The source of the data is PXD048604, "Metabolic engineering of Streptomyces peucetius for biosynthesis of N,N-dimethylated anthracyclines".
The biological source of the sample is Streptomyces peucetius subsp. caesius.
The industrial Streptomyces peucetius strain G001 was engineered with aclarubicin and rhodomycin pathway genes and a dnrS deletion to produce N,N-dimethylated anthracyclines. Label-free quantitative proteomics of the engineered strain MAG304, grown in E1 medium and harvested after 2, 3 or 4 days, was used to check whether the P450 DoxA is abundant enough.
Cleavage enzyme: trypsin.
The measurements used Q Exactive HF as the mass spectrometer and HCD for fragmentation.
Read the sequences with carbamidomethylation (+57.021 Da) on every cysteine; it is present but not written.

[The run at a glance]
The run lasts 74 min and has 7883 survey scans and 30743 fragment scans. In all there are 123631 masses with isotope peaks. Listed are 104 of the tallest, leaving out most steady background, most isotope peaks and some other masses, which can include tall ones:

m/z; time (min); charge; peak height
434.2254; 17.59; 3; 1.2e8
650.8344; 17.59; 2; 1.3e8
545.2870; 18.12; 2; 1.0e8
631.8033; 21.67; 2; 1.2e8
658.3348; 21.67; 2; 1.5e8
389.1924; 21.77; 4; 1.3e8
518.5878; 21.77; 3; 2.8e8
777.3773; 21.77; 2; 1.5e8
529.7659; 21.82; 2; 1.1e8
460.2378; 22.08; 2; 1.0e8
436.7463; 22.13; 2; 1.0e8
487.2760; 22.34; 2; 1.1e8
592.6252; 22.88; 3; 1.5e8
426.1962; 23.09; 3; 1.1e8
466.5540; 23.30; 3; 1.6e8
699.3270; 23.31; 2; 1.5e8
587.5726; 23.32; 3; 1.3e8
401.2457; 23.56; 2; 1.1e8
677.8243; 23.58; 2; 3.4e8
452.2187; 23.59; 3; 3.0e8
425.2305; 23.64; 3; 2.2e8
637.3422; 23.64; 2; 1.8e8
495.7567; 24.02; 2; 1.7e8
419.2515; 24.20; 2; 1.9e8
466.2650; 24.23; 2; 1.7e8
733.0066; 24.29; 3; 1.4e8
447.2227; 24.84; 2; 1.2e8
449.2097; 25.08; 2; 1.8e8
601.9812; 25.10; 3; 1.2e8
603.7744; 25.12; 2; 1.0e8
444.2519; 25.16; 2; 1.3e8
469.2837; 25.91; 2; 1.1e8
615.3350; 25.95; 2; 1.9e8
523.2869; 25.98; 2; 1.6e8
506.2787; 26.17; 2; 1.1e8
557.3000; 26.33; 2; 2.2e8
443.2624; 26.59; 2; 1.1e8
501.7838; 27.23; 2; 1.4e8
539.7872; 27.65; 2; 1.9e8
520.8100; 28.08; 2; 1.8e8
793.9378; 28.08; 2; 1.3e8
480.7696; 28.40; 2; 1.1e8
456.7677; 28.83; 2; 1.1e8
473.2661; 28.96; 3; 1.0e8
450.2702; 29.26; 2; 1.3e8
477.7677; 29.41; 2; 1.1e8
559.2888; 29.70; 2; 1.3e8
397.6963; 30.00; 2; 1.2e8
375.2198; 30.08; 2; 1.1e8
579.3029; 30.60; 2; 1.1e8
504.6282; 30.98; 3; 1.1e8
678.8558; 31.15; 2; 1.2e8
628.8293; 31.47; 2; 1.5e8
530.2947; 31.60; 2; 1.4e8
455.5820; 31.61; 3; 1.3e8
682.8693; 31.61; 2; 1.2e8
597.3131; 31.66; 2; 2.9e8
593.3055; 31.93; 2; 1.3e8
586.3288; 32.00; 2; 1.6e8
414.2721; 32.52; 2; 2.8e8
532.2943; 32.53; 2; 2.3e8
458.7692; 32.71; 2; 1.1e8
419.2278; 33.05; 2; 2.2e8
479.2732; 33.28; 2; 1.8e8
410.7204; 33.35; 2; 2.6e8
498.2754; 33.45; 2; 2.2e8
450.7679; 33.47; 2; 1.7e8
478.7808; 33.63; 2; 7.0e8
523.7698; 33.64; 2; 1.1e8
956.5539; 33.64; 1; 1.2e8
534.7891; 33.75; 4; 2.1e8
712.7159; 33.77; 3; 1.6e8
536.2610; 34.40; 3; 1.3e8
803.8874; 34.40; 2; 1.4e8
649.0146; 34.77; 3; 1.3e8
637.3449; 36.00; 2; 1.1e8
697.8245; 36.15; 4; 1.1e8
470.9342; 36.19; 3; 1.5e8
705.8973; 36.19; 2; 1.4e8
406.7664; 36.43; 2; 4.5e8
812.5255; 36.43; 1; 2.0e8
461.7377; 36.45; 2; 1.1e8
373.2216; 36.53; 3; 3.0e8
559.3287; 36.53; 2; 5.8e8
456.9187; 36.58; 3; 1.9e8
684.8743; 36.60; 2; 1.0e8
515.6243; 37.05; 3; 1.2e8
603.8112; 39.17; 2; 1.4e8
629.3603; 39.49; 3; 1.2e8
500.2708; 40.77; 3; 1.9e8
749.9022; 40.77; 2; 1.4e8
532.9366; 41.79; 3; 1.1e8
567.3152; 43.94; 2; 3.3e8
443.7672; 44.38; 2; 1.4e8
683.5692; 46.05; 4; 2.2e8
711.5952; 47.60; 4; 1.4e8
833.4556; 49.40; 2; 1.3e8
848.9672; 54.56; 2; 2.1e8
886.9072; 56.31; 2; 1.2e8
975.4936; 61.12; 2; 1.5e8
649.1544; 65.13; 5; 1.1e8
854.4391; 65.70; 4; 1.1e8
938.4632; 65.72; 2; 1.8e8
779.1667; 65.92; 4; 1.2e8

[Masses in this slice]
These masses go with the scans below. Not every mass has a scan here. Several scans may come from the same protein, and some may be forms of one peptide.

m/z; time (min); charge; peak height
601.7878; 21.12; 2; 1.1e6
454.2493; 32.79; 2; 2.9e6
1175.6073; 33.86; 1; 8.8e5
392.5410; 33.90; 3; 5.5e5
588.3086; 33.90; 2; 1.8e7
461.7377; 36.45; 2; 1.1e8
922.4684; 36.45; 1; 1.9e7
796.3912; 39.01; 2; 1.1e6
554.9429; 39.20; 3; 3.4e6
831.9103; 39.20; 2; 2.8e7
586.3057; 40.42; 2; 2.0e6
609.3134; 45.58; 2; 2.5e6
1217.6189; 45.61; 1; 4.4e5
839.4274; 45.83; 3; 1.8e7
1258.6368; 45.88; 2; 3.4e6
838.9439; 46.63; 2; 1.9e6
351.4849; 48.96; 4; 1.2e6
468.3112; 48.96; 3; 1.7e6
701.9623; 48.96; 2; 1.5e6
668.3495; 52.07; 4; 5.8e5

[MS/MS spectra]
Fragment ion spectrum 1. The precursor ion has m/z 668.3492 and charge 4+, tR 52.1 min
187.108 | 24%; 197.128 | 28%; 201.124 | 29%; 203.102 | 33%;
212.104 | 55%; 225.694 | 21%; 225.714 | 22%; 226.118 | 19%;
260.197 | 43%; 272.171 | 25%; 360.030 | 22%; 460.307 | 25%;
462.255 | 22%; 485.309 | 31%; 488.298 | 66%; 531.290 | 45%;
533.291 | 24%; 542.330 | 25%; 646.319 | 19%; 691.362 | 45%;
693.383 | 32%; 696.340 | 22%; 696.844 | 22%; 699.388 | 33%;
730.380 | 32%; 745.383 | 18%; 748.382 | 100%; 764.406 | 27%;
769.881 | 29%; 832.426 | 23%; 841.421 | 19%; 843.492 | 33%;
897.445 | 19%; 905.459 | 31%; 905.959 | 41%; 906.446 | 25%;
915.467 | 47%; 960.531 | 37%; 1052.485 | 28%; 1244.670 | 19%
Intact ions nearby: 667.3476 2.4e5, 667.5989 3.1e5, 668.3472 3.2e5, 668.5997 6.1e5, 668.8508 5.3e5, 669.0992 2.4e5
Candidate sequences:
  RFALPNTDILMHQGSAGLGGTASDIK - probable
Source protein: ATP-dependent Clp protease proteolytic subunit (clpP, A0ABY6IHH4)
Fragment annotation:
187.108 | 24% (?); 197.128 | 28% (?); 201.124 | 29% (?); 203.102 | 33% (?);
212.104 | 55% (int. PN); 225.694 | 21% (?); 225.714 | 22% (?); 226.118 | 19% (?);
260.197 | 43% (y2); 272.171 | 25% (?); 360.030 | 22% (?); 460.307 | 25% (?);
462.255 | 22% (y4); 485.309 | 31% (?); 488.298 | 66% (b4); 531.290 | 45% (?);
533.291 | 24% (y5); 542.330 | 25% (?); 646.319 | 19% (?); 691.362 | 45% (y7);
693.383 | 32% (?); 696.340 | 22% (?); 696.844 | 22% (?); 699.388 | 33% (b6);
730.380 | 32% (y8-H2O); 745.383 | 18% (?); 748.382 | 100% (y8); 764.406 | 27% (?);
769.881 | 29% (?); 832.426 | 23% (b15-H2O²⁺); 841.421 | 19% (b15²⁺); 843.492 | 33% (?);
897.445 | 19% (b8-H2O); 905.459 | 31% (b17²⁺); 905.959 | 41% (b17²⁺+i); 906.446 | 25% (?);
915.467 | 47% (b8); 960.531 | 37% (?); 1052.485 | 28% (?); 1244.670 | 19% (?)

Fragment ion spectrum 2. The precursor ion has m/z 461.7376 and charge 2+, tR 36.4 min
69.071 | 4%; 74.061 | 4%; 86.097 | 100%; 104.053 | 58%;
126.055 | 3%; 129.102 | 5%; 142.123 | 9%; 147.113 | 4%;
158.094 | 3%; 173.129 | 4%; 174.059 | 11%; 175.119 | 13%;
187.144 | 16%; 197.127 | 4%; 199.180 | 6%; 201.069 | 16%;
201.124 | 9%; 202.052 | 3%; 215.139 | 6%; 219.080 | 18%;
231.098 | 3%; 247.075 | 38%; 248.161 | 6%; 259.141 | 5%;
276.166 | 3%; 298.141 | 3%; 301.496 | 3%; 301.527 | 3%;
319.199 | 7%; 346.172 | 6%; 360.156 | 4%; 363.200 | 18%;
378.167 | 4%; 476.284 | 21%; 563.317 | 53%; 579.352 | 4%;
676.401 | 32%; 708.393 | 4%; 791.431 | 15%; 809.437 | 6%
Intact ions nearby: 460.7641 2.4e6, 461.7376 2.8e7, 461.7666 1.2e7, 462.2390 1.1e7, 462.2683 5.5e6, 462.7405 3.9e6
Candidate sequences:
  MDLSLSTR - secure
Source protein: Anti-sigma factor antagonist (OGH68_20160, A0ABY6ICG2)
Fragment annotation:
69.071 | 4% (?); 74.061 | 4% (T immonium); 86.097 | 100% (L/I immonium); 104.053 | 58% (M immonium);
126.055 | 3% (?); 129.102 | 5% (?); 142.123 | 9% (?); 147.113 | 4% (?);
158.094 | 3% (y1-NH3); 173.129 | 4% (int. LS-CO); 174.059 | 11% (?); 175.119 | 13% (y1);
187.144 | 16% (?); 197.127 | 4% (?); 199.180 | 6% (?); 201.069 | 16% (?);
201.124 | 9% (int. LS); 202.052 | 3% (?); 215.139 | 6% (?); 219.080 | 18% (a2);
231.098 | 3% (?); 247.075 | 38% (b2); 248.161 | 6% (?); 259.141 | 5% (y2-NH3);
276.166 | 3% (y2); 298.141 | 3% (?); 301.496 | 3% (?); 301.527 | 3% (?);
319.199 | 7% (?); 346.172 | 6% (y3-NH3); 360.156 | 4% (b3); 363.200 | 18% (y3);
378.167 | 4% (?); 476.284 | 21% (y4); 563.317 | 53% (y5); 579.352 | 4% (?);
676.401 | 32% (y6); 708.393 | 4% (?); 791.431 | 15% (y7); 809.437 | 6% (?)

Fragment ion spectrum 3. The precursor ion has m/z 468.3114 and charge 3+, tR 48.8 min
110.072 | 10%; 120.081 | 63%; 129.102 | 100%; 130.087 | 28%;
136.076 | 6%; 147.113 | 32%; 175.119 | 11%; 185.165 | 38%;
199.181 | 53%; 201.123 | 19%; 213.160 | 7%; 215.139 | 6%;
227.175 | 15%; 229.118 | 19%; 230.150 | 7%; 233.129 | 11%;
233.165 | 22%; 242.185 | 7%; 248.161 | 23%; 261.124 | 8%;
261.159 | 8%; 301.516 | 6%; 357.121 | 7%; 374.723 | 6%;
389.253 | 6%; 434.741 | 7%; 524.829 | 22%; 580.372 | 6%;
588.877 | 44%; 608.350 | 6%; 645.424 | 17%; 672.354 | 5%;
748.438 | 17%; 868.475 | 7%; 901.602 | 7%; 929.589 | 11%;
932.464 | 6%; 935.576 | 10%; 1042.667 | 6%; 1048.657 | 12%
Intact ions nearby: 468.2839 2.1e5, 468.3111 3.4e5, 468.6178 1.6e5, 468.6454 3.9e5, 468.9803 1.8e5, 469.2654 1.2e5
Candidate sequences:
  ILKIFRITGLTK - secure
Source protein: Anti-sigma factor antagonist (OGH68_20160, A0ABY6ICG2)
Fragment annotation:
110.072 | 10% (?); 120.081 | 63% (F immonium); 129.102 | 100% (y1-H2O); 130.087 | 28% (y1-NH3);
136.076 | 6% (?); 147.113 | 32% (y1); 175.119 | 11% (?); 185.165 | 38% (?);
199.181 | 53% (a2); 201.123 | 19% (y4-NH3²⁺); 213.160 | 7% (?); 215.139 | 6% (int. IT);
227.175 | 15% (b2); 229.118 | 19% (?); 230.150 | 7% (y2-H2O); 233.129 | 11% (?);
233.165 | 22% (int. IF-CO); 242.185 | 7% (int. LK); 248.161 | 23% (y2); 261.124 | 8% (?);
261.159 | 8% (int. IF); 301.516 | 6% (?); 357.121 | 7% (?); 374.723 | 6% (?);
389.253 | 6% (int. KIF); 434.741 | 7% (?); 524.829 | 22% (y9²⁺); 580.372 | 6% (?);
588.877 | 44% (y10²⁺); 608.350 | 6% (?); 645.424 | 17% (y11²⁺); 672.354 | 5% (?);
748.438 | 17% (?); 868.475 | 7% (?); 901.602 | 7% (?); 929.589 | 11% (?);
932.464 | 6% (?); 935.576 | 10% (y8); 1042.667 | 6% (?); 1048.657 | 12% (y9)

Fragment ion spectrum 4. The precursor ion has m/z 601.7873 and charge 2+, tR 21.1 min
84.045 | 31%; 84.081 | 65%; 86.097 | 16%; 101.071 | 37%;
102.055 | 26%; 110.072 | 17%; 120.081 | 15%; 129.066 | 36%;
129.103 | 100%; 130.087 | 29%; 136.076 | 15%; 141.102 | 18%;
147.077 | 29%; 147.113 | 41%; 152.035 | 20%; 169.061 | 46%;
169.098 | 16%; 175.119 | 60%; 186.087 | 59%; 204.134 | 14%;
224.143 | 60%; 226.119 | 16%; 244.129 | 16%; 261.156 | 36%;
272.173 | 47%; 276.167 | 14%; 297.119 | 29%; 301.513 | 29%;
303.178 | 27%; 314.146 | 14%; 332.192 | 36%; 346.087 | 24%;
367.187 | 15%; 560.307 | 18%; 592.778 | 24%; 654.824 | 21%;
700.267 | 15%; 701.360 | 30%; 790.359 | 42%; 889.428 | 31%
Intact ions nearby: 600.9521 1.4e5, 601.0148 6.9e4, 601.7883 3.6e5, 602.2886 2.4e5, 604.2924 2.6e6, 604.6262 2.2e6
Candidate sequences:
  GQQVDDDIANK - secure
Source protein: ATP-dependent Clp protease proteolytic subunit (clpP, A0ABY6IHH4)
Fragment annotation:
84.045 | 31% (Q-NH3 immonium); 84.081 | 65% (K-NH3 immonium); 86.097 | 16% (L/I immonium); 101.071 | 37% (Q immonium);
102.055 | 26% (?); 110.072 | 17% (?); 120.081 | 15% (?); 129.066 | 36% (?);
129.103 | 100% (y1-H2O); 130.087 | 29% (y1-NH3); 136.076 | 15% (?); 141.102 | 18% (?);
147.077 | 29% (?); 147.113 | 41% (y1); 152.035 | 20% (?); 169.061 | 46% (b2-NH3);
169.098 | 16% (?); 175.119 | 60% (?); 186.087 | 59% (b2); 204.134 | 14% (?);
224.143 | 60% (?); 226.119 | 16% (?); 244.129 | 16% (y2-NH3); 261.156 | 36% (y2);
272.173 | 47% (?); 276.167 | 14% (?); 297.119 | 29% (b3-NH3); 301.513 | 29% (?);
303.178 | 27% (?); 314.146 | 14% (b3); 332.192 | 36% (y3); 346.087 | 24% (int. DDD);
367.187 | 15% (?); 560.307 | 18% (y5); 592.778 | 24% (prec-H2O²⁺); 654.824 | 21% (?);
700.267 | 15% (?); 701.360 | 30% (?); 790.359 | 42% (y7); 889.428 | 31% (y8)

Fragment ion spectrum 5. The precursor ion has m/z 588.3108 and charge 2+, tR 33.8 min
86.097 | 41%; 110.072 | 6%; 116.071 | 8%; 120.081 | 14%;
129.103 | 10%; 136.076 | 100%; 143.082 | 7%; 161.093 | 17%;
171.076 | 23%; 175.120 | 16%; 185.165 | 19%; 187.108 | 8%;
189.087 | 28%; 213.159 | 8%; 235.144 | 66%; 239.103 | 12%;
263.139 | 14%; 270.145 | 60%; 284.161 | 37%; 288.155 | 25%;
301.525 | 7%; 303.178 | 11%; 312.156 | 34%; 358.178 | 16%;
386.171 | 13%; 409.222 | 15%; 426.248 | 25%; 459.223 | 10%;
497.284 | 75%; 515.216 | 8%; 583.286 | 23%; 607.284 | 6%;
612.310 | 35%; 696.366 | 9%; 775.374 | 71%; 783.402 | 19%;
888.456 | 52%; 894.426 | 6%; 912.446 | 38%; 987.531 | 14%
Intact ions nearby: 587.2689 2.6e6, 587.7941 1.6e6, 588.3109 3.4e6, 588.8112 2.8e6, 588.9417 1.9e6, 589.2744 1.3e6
Candidate sequences:
  TSVLYDAPGPR - secure
Source protein: Amino acid ABC transporter permease (OGH68_27315, A0ABY6ICS2)
Fragment annotation:
86.097 | 41% (L/I immonium); 110.072 | 6% (?); 116.071 | 8% (?); 120.081 | 14% (?);
129.103 | 10% (?); 136.076 | 100% (Y immonium); 143.082 | 7% (?); 161.093 | 17% (a2);
171.076 | 23% (b2-H2O); 175.120 | 16% (y1); 185.165 | 19% (int. VL-CO); 187.108 | 8% (int. SV);
189.087 | 28% (b2); 213.159 | 8% (int. VL); 235.144 | 66% (?); 239.103 | 12% (?);
263.139 | 14% (?); 270.145 | 60% (b3-H2O); 284.161 | 37% (?); 288.155 | 25% (b3);
301.525 | 7% (?); 303.178 | 11% (?); 312.156 | 34% (?); 358.178 | 16% (?);
386.171 | 13% (?); 409.222 | 15% (y4-NH3); 426.248 | 25% (y4); 459.223 | 10% (?);
497.284 | 75% (y5); 515.216 | 8% (?); 583.286 | 23% (?); 607.284 | 6% (?);
612.310 | 35% (y6); 696.366 | 9% (?); 775.374 | 71% (y7); 783.402 | 19% (?);
888.456 | 52% (y8); 894.426 | 6% (?); 912.446 | 38% (?); 987.531 | 14% (y9)

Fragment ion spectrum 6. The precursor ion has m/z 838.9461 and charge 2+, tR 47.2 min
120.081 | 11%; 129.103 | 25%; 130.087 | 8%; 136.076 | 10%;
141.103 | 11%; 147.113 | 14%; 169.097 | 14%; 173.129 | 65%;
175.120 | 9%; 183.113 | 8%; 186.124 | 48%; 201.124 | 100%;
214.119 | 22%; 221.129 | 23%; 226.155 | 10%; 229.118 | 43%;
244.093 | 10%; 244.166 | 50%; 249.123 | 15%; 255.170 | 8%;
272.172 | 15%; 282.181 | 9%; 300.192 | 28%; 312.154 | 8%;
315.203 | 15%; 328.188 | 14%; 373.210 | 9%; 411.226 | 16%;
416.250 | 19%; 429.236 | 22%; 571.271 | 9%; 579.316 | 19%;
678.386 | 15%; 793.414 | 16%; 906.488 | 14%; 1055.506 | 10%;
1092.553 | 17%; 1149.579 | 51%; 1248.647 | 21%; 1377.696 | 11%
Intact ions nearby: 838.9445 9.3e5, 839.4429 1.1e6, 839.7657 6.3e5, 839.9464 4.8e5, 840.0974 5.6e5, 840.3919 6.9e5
Candidate sequences:
  TVVEVGGEIDVYTAPK - secure
Source protein: Anti-sigma factor antagonist (OGH68_20160, A0ABY6ICG2)
Fragment annotation:
120.081 | 11% (?); 129.103 | 25% (y1-H2O); 130.087 | 8% (y1-NH3); 136.076 | 10% (Y immonium);
141.103 | 11% (int. AP-CO); 147.113 | 14% (y1); 169.097 | 14% (int. AP); 173.129 | 65% (a2);
175.120 | 9% (?); 183.113 | 8% (b2-H2O); 186.124 | 48% (?); 201.124 | 100% (b2);
214.119 | 22% (int. VGG); 221.129 | 23% (?); 226.155 | 10% (y2-H2O); 229.118 | 43% (int. VE);
244.093 | 10% (int. GGE); 244.166 | 50% (y2); 249.123 | 15% (?); 255.170 | 8% (?);
272.172 | 15% (?); 282.181 | 9% (b3-H2O); 300.192 | 28% (b3); 312.154 | 8% (?);
315.203 | 15% (y3); 328.188 | 14% (int. VVE); 373.210 | 9% (?); 411.226 | 16% (b4-H2O);
416.250 | 19% (y4); 429.236 | 22% (b4); 571.271 | 9% (?); 579.316 | 19% (y5);
678.386 | 15% (y6); 793.414 | 16% (y7); 906.488 | 14% (y8); 1055.506 | 10% (?);
1092.553 | 17% (y10); 1149.579 | 51% (y11); 1248.647 | 21% (y12); 1377.696 | 11% (y13)

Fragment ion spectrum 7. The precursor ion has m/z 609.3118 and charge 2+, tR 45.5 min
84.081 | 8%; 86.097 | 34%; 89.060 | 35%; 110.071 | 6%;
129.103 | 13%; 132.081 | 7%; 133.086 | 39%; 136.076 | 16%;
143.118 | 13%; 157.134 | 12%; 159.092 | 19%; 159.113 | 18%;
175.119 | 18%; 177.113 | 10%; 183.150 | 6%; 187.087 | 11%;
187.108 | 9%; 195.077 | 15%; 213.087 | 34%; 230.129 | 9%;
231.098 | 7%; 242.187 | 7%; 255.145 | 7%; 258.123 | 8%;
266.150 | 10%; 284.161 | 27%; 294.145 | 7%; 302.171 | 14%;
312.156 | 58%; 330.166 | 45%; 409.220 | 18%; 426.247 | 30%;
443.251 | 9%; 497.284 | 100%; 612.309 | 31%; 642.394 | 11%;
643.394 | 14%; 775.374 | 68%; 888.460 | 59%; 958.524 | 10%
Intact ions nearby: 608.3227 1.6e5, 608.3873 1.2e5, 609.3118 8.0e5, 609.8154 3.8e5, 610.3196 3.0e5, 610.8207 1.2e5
Compared with scan 5, the neutral mass is about 42.00 Da heavier. Shared peaks include that scan's y1, y4, y5, y6, y7 and y8. Shifted by that mass: that scan's b3 to 330.166.
Candidate sequences:
  (ac)-TSVLYDAPGPR - secure
Source protein: Amino acid ABC transporter permease (OGH68_27315, A0ABY6ICS2)
Fragment annotation:
84.081 | 8% (?); 86.097 | 34% (L/I immonium); 89.060 | 35% (?); 110.071 | 6% (?);
129.103 | 13% (?); 132.081 | 7% (?); 133.086 | 39% (?); 136.076 | 16% (Y immonium);
143.118 | 13% (?); 157.134 | 12% (?); 159.092 | 19% (?); 159.113 | 18% (int. SV-CO);
175.119 | 18% (y1); 177.113 | 10% (?); 183.150 | 6% (?); 187.087 | 11% (?);
187.108 | 9% (int. SV); 195.077 | 15% (?); 213.087 | 34% (b2-H2O); 230.129 | 9% (?);
231.098 | 7% (b2); 242.187 | 7% (?); 255.145 | 7% (y2-NH3); 258.123 | 8% (?);
266.150 | 10% (?); 284.161 | 27% (?); 294.145 | 7% (?); 302.171 | 14% (a3);
312.156 | 58% (b3-H2O); 330.166 | 45% (b3); 409.220 | 18% (y4-NH3); 426.247 | 30% (y4);
443.251 | 9% (b4); 497.284 | 100% (y5); 612.309 | 31% (y6); 642.394 | 11% (?);
643.394 | 14% (?); 775.374 | 68% (y7); 888.460 | 59% (y8); 958.524 | 10% (?)

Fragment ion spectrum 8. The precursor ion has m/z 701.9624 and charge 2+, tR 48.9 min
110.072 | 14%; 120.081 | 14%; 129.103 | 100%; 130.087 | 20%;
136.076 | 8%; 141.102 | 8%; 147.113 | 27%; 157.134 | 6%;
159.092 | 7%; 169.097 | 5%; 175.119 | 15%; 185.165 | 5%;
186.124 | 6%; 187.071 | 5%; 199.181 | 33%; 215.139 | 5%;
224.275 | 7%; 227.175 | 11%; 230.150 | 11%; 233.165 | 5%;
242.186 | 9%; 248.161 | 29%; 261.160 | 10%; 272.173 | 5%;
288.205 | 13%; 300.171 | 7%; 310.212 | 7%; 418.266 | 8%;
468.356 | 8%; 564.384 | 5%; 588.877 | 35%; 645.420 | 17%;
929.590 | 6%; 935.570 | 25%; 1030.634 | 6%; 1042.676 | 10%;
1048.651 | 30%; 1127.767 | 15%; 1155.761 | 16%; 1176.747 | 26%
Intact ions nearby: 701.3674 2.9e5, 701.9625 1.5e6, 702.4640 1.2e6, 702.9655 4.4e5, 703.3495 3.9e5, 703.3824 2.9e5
Same neutral mass as scan 3, at another charge and at about the same time. The peaks in common include that scan's b2, y1, y2, y8, y9, y10²⁺ and y11²⁺.
Candidate sequences:
  ILKIFRITGLTK - secure
Source protein: Anti-sigma factor antagonist (OGH68_20160, A0ABY6ICG2)
Fragment annotation:
110.072 | 14% (?); 120.081 | 14% (F immonium); 129.103 | 100% (y1-H2O); 130.087 | 20% (y1-NH3);
136.076 | 8% (?); 141.102 | 8% (?); 147.113 | 27% (y1); 157.134 | 6% (?);
159.092 | 7% (?); 169.097 | 5% (?); 175.119 | 15% (?); 185.165 | 5% (?);
186.124 | 6% (?); 187.071 | 5% (?); 199.181 | 33% (a2); 215.139 | 5% (int. IT);
224.275 | 7% (?); 227.175 | 11% (b2); 230.150 | 11% (y2-H2O); 233.165 | 5% (int. IF-CO);
242.186 | 9% (int. LK); 248.161 | 29% (y2); 261.160 | 10% (int. IF); 272.173 | 5% (?);
288.205 | 13% (?); 300.171 | 7% (?); 310.212 | 7% (?); 418.266 | 8% (y4);
468.356 | 8% (b4); 564.384 | 5% (?); 588.877 | 35% (y10²⁺); 645.420 | 17% (y11²⁺);
929.590 | 6% (?); 935.570 | 25% (y8); 1030.634 | 6% (y9-H2O); 1042.676 | 10% (b9);
1048.651 | 30% (y9); 1127.767 | 15% (a10); 1155.761 | 16% (b10); 1176.747 | 26% (y10)

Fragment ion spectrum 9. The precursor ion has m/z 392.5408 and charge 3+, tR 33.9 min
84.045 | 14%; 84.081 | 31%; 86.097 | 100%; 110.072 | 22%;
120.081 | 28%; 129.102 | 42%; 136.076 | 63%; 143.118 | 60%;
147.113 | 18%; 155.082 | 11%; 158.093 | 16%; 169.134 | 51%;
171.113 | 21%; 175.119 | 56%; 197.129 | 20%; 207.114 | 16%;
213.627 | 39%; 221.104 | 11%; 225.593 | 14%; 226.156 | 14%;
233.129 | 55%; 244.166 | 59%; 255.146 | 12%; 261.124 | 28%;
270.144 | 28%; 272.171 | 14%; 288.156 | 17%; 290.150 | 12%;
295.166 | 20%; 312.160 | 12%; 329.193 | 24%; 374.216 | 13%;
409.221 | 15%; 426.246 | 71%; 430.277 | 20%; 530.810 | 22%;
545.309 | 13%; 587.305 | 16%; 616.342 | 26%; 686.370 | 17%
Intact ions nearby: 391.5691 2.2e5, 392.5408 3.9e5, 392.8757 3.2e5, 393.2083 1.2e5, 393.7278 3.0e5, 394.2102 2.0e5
Same neutral mass as scan 5, at another charge and at about the same time. The peaks in common include that scan's b3, y1 and y4.
Candidate sequences:
  TSVLYDAPGPR - secure
Source protein: Amino acid ABC transporter permease (OGH68_27315, A0ABY6ICS2)
Fragment annotation:
84.045 | 14% (?); 84.081 | 31% (?); 86.097 | 100% (L/I immonium); 110.072 | 22% (?);
120.081 | 28% (?); 129.102 | 42% (?); 136.076 | 63% (Y immonium); 143.118 | 60% (?);
147.113 | 18% (?); 155.082 | 11% (?); 158.093 | 16% (y1-NH3); 169.134 | 51% (?);
171.113 | 21% (?); 175.119 | 56% (y1); 197.129 | 20% (?); 207.114 | 16% (?);
213.627 | 39% (y4²⁺); 221.104 | 11% (?); 225.593 | 14% (?); 226.156 | 14% (?);
233.129 | 55% (?); 244.166 | 59% (?); 255.146 | 12% (y2-NH3); 261.124 | 28% (?);
270.144 | 28% (b3-H2O); 272.171 | 14% (y2); 288.156 | 17% (b3); 290.150 | 12% (?);
295.166 | 20% (?); 312.160 | 12% (?); 329.193 | 24% (y3); 374.216 | 13% (?);
409.221 | 15% (y4-NH3); 426.246 | 71% (y4); 430.277 | 20% (?); 530.810 | 22% (?);
545.309 | 13% (?); 587.305 | 16% (?); 616.342 | 26% (?); 686.370 | 17% (?)

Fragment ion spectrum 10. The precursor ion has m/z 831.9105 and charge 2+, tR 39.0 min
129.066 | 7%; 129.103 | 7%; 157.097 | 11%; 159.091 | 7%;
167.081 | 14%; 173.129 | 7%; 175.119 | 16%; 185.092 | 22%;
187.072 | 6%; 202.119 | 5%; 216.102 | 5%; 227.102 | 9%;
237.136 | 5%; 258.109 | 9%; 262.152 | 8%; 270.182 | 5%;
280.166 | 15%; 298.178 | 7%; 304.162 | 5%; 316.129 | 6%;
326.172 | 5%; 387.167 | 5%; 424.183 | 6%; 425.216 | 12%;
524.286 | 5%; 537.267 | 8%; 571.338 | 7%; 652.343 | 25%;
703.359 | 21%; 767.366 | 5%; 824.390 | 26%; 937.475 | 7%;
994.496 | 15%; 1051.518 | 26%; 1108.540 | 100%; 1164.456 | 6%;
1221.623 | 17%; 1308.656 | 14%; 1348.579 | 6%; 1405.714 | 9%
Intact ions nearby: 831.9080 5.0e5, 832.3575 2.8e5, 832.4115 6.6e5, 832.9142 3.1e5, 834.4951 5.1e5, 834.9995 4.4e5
Candidate sequences:
  AGEPSIGGGLGDQVYSR - secure
Source protein: ATP-dependent Clp protease proteolytic subunit (clpP, A0ABY6IHH4)
Fragment annotation:
129.066 | 7% (b2); 129.103 | 7% (?); 157.097 | 11% (int. PS-CO); 159.091 | 7% (?);
167.081 | 14% (int. PS-H2O); 173.129 | 7% (?); 175.119 | 16% (y1); 185.092 | 22% (int. PS);
187.072 | 6% (int. GE); 202.119 | 5% (?); 216.102 | 5% (?); 227.102 | 9% (int. EP);
237.136 | 5% (?); 258.109 | 9% (b3); 262.152 | 8% (y2); 270.182 | 5% (?);
280.166 | 15% (int. PSI-H2O); 298.178 | 7% (int. PSI); 304.162 | 5% (?); 316.129 | 6% (?);
326.172 | 5% (?); 387.167 | 5% (?); 424.183 | 6% (b5-H2O); 425.216 | 12% (y3);
524.286 | 5% (y4); 537.267 | 8% (b6-H2O); 571.338 | 7% (?); 652.343 | 25% (y5);
703.359 | 21% (y14²⁺); 767.366 | 5% (y6); 824.390 | 26% (y7); 937.475 | 7% (y8);
994.496 | 15% (y9); 1051.518 | 26% (y10); 1108.540 | 100% (y11); 1164.456 | 6% (?);
1221.623 | 17% (y12); 1308.656 | 14% (y13); 1348.579 | 6% (?); 1405.714 | 9% (y14)

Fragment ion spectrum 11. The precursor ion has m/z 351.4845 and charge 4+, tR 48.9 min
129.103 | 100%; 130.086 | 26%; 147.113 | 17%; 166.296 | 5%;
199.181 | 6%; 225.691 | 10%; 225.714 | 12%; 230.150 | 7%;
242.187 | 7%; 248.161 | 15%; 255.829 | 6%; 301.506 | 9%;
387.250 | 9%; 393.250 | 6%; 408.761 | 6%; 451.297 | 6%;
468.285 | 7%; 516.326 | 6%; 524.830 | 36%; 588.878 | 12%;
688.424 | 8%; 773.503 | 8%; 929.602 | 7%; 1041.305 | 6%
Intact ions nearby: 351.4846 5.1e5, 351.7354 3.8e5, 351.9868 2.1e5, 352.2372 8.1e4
The same neutral mass as scan 8, at another charge and at about the same time. Recurring here: that scan's y1, y2 and y10²⁺.
Candidate sequences:
  ILKIFRITGLTK - probable
Source protein: Anti-sigma factor antagonist (OGH68_20160, A0ABY6ICG2)
Fragment annotation:
129.103 | 100% (y1-H2O); 130.086 | 26% (y1-NH3); 147.113 | 17% (y1); 166.296 | 5% (?);
199.181 | 6% (a2); 225.691 | 10% (?); 225.714 | 12% (?); 230.150 | 7% (y2-H2O);
242.187 | 7% (?); 248.161 | 15% (y2); 255.829 | 6% (?); 301.506 | 9% (?);
387.250 | 9% (?); 393.250 | 6% (?); 408.761 | 6% (?); 451.297 | 6% (?);
468.285 | 7% (y8²⁺); 516.326 | 6% (?); 524.830 | 36% (y9²⁺); 588.878 | 12% (y10²⁺);
688.424 | 8% (?); 773.503 | 8% (?); 929.602 | 7% (?); 1041.305 | 6% (?)

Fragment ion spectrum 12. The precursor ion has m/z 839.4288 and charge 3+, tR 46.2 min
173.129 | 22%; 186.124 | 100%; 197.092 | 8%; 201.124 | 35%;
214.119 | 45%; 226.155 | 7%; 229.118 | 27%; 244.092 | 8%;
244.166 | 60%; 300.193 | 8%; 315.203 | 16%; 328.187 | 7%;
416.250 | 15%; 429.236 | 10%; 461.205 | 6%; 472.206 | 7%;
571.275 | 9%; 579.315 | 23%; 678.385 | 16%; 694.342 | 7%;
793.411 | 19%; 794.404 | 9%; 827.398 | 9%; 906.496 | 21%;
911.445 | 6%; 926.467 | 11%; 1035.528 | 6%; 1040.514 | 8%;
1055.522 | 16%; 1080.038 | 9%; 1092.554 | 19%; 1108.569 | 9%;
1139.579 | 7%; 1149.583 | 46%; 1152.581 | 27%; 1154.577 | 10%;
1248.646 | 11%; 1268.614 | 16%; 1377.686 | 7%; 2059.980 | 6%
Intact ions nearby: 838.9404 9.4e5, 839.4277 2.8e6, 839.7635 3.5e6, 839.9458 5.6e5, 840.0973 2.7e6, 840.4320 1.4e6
Compared with scan 6, this peptide measures about 839.39 Da heavier. Recurring here: that scan's y5, y6, y7, y8, y10, y11, y12 and y13. Shifted by that mass: that scan's b2 to 1040.514 (b11 here), b3 to 1139.579 (b12 here), b4 to 1268.614 (b13 here).
Candidate sequences:
  NVSGPGGDRTVVEVGGEIDVYTAPK - secure
Source protein: Anti-sigma factor antagonist (OGH68_20160, A0ABY6ICG2)
Fragment annotation:
173.129 | 22% (int. TV-CO); 186.124 | 100% (a2); 197.092 | 8% (b2-NH3); 201.124 | 35% (int. TV);
214.119 | 45% (b2); 226.155 | 7% (y2-H2O); 229.118 | 27% (int. VE); 244.092 | 8% (int. GGE);
244.166 | 60% (y2); 300.193 | 8% (int. TVV); 315.203 | 16% (y3); 328.187 | 7% (int. VVE);
416.250 | 15% (y4); 429.236 | 10% (int. TVVE); 461.205 | 6% (?); 472.206 | 7% (?);
571.275 | 9% (?); 579.315 | 23% (y5); 678.385 | 16% (y6); 694.342 | 7% (?);
793.411 | 19% (y7); 794.404 | 9% (?); 827.398 | 9% (?); 906.496 | 21% (y8);
911.445 | 6% (b19-NH3²⁺); 926.467 | 11% (?); 1035.528 | 6% (y9); 1040.514 | 8% (b11);
1055.522 | 16% (?); 1080.038 | 9% (y21²⁺); 1092.554 | 19% (y10); 1108.569 | 9% (y22²⁺);
1139.579 | 7% (b12); 1149.583 | 46% (y11); 1152.581 | 27% (?); 1154.577 | 10% (?);
1248.646 | 11% (y12); 1268.614 | 16% (b13); 1377.686 | 7% (y13); 2059.980 | 6% (?)

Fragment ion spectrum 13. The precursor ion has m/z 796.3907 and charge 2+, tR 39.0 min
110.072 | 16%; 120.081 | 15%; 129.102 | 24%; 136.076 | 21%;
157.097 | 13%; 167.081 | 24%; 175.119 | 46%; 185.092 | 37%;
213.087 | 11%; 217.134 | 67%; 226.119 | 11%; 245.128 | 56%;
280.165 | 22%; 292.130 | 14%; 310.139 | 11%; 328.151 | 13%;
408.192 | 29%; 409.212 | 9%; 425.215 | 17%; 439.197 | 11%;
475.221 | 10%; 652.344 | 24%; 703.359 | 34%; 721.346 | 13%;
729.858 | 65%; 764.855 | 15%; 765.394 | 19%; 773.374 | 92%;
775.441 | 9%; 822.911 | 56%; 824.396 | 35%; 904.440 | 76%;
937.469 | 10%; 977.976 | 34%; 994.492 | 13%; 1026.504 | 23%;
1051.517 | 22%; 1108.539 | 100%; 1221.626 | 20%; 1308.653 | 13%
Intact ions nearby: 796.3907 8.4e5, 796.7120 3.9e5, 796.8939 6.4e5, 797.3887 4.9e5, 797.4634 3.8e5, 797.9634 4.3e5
Compared with scan 10, this peptide measures about 71.04 Da lighter. Recurring here: that scan's y7, y8, y9, y10, y11, y12, y13 and y14²⁺.
Candidate sequences:
  GEPSIGGGLGDQVYSR - secure
Source protein: ATP-dependent Clp protease proteolytic subunit (clpP, A0ABY6IHH4)
Fragment annotation:
110.072 | 16% (?); 120.081 | 15% (?); 129.102 | 24% (?); 136.076 | 21% (Y immonium);
157.097 | 13% (?); 167.081 | 24% (?); 175.119 | 46% (y1); 185.092 | 37% (?);
213.087 | 11% (?); 217.134 | 67% (?); 226.119 | 11% (?); 245.128 | 56% (?);
280.165 | 22% (?); 292.130 | 14% (?); 310.139 | 11% (?); 328.151 | 13% (?);
408.192 | 29% (y3-NH3); 409.212 | 9% (?); 425.215 | 17% (y3); 439.197 | 11% (?);
475.221 | 10% (?); 652.344 | 24% (y5); 703.359 | 34% (y14²⁺); 721.346 | 13% (?);
729.858 | 65% (?); 764.855 | 15% (?); 765.394 | 19% (?); 773.374 | 92% (?);
775.441 | 9% (?); 822.911 | 56% (?); 824.396 | 35% (y7); 904.440 | 76% (?);
937.469 | 10% (y8); 977.976 | 34% (?); 994.492 | 13% (y9); 1026.504 | 23% (?);
1051.517 | 22% (y10); 1108.539 | 100% (y11); 1221.626 | 20% (y12); 1308.653 | 13% (y13)

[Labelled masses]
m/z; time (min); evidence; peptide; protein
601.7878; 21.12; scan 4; GQQVDDDIANK; clpP
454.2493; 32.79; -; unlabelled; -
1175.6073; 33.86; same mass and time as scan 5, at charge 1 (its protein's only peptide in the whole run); TSVLYDAPGPR; Amino acid ABC transporter permease (A0ABY6ICS2) (rests on one peptide)
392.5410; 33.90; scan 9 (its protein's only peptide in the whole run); TSVLYDAPGPR; Amino acid ABC transporter permease (A0ABY6ICS2) (rests on one peptide)
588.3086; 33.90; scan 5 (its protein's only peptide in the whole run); TSVLYDAPGPR; Amino acid ABC transporter permease (A0ABY6ICS2) (rests on one peptide)
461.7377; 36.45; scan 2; MDLSLSTR; Anti-sigma factor antagonist (A0ABY6ICG2)
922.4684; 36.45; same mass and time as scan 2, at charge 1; MDLSLSTR; Anti-sigma factor antagonist (A0ABY6ICG2)
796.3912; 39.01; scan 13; GEPSIGGGLGDQVYSR; clpP
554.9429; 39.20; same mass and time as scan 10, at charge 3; AGEPSIGGGLGDQVYSR; clpP
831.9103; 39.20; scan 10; AGEPSIGGGLGDQVYSR; clpP
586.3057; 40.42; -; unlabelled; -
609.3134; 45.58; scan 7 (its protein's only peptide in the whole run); (ac)-TSVLYDAPGPR; Amino acid ABC transporter permease (A0ABY6ICS2) (rests on one peptide)
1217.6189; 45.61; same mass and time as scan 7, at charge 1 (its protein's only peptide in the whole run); (ac)-TSVLYDAPGPR; Amino acid ABC transporter permease (A0ABY6ICS2) (rests on one peptide)
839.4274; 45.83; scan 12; NVSGPGGDRTVVEVGGEIDVYTAPK; Anti-sigma factor antagonist (A0ABY6ICG2)
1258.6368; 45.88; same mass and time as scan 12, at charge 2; NVSGPGGDRTVVEVGGEIDVYTAPK; Anti-sigma factor antagonist (A0ABY6ICG2)
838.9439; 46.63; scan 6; TVVEVGGEIDVYTAPK; Anti-sigma factor antagonist (A0ABY6ICG2)
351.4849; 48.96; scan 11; ILKIFRITGLTK; Anti-sigma factor antagonist (A0ABY6ICG2)
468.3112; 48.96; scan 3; ILKIFRITGLTK; Anti-sigma factor antagonist (A0ABY6ICG2)
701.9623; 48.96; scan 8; ILKIFRITGLTK; Anti-sigma factor antagonist (A0ABY6ICG2)
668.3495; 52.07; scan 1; RFALPNTDILMHQGSAGLGGTASDIK; clpP

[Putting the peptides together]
- Scans 1, 4, 10 and 13: 4 peptides of ATP-dependent Clp protease proteolytic subunit (clpP, A0ABY6IHH4). These scans cover residues 5-21, 31-41 and 109-134 of its 201 residues.
- Scans 2, 3, 6, 8, 11 and 12: 4 peptides of Anti-sigma factor antagonist (OGH68_20160, A0ABY6ICG2). These scans cover residues 1-33 and 90-101 of its 117 residues.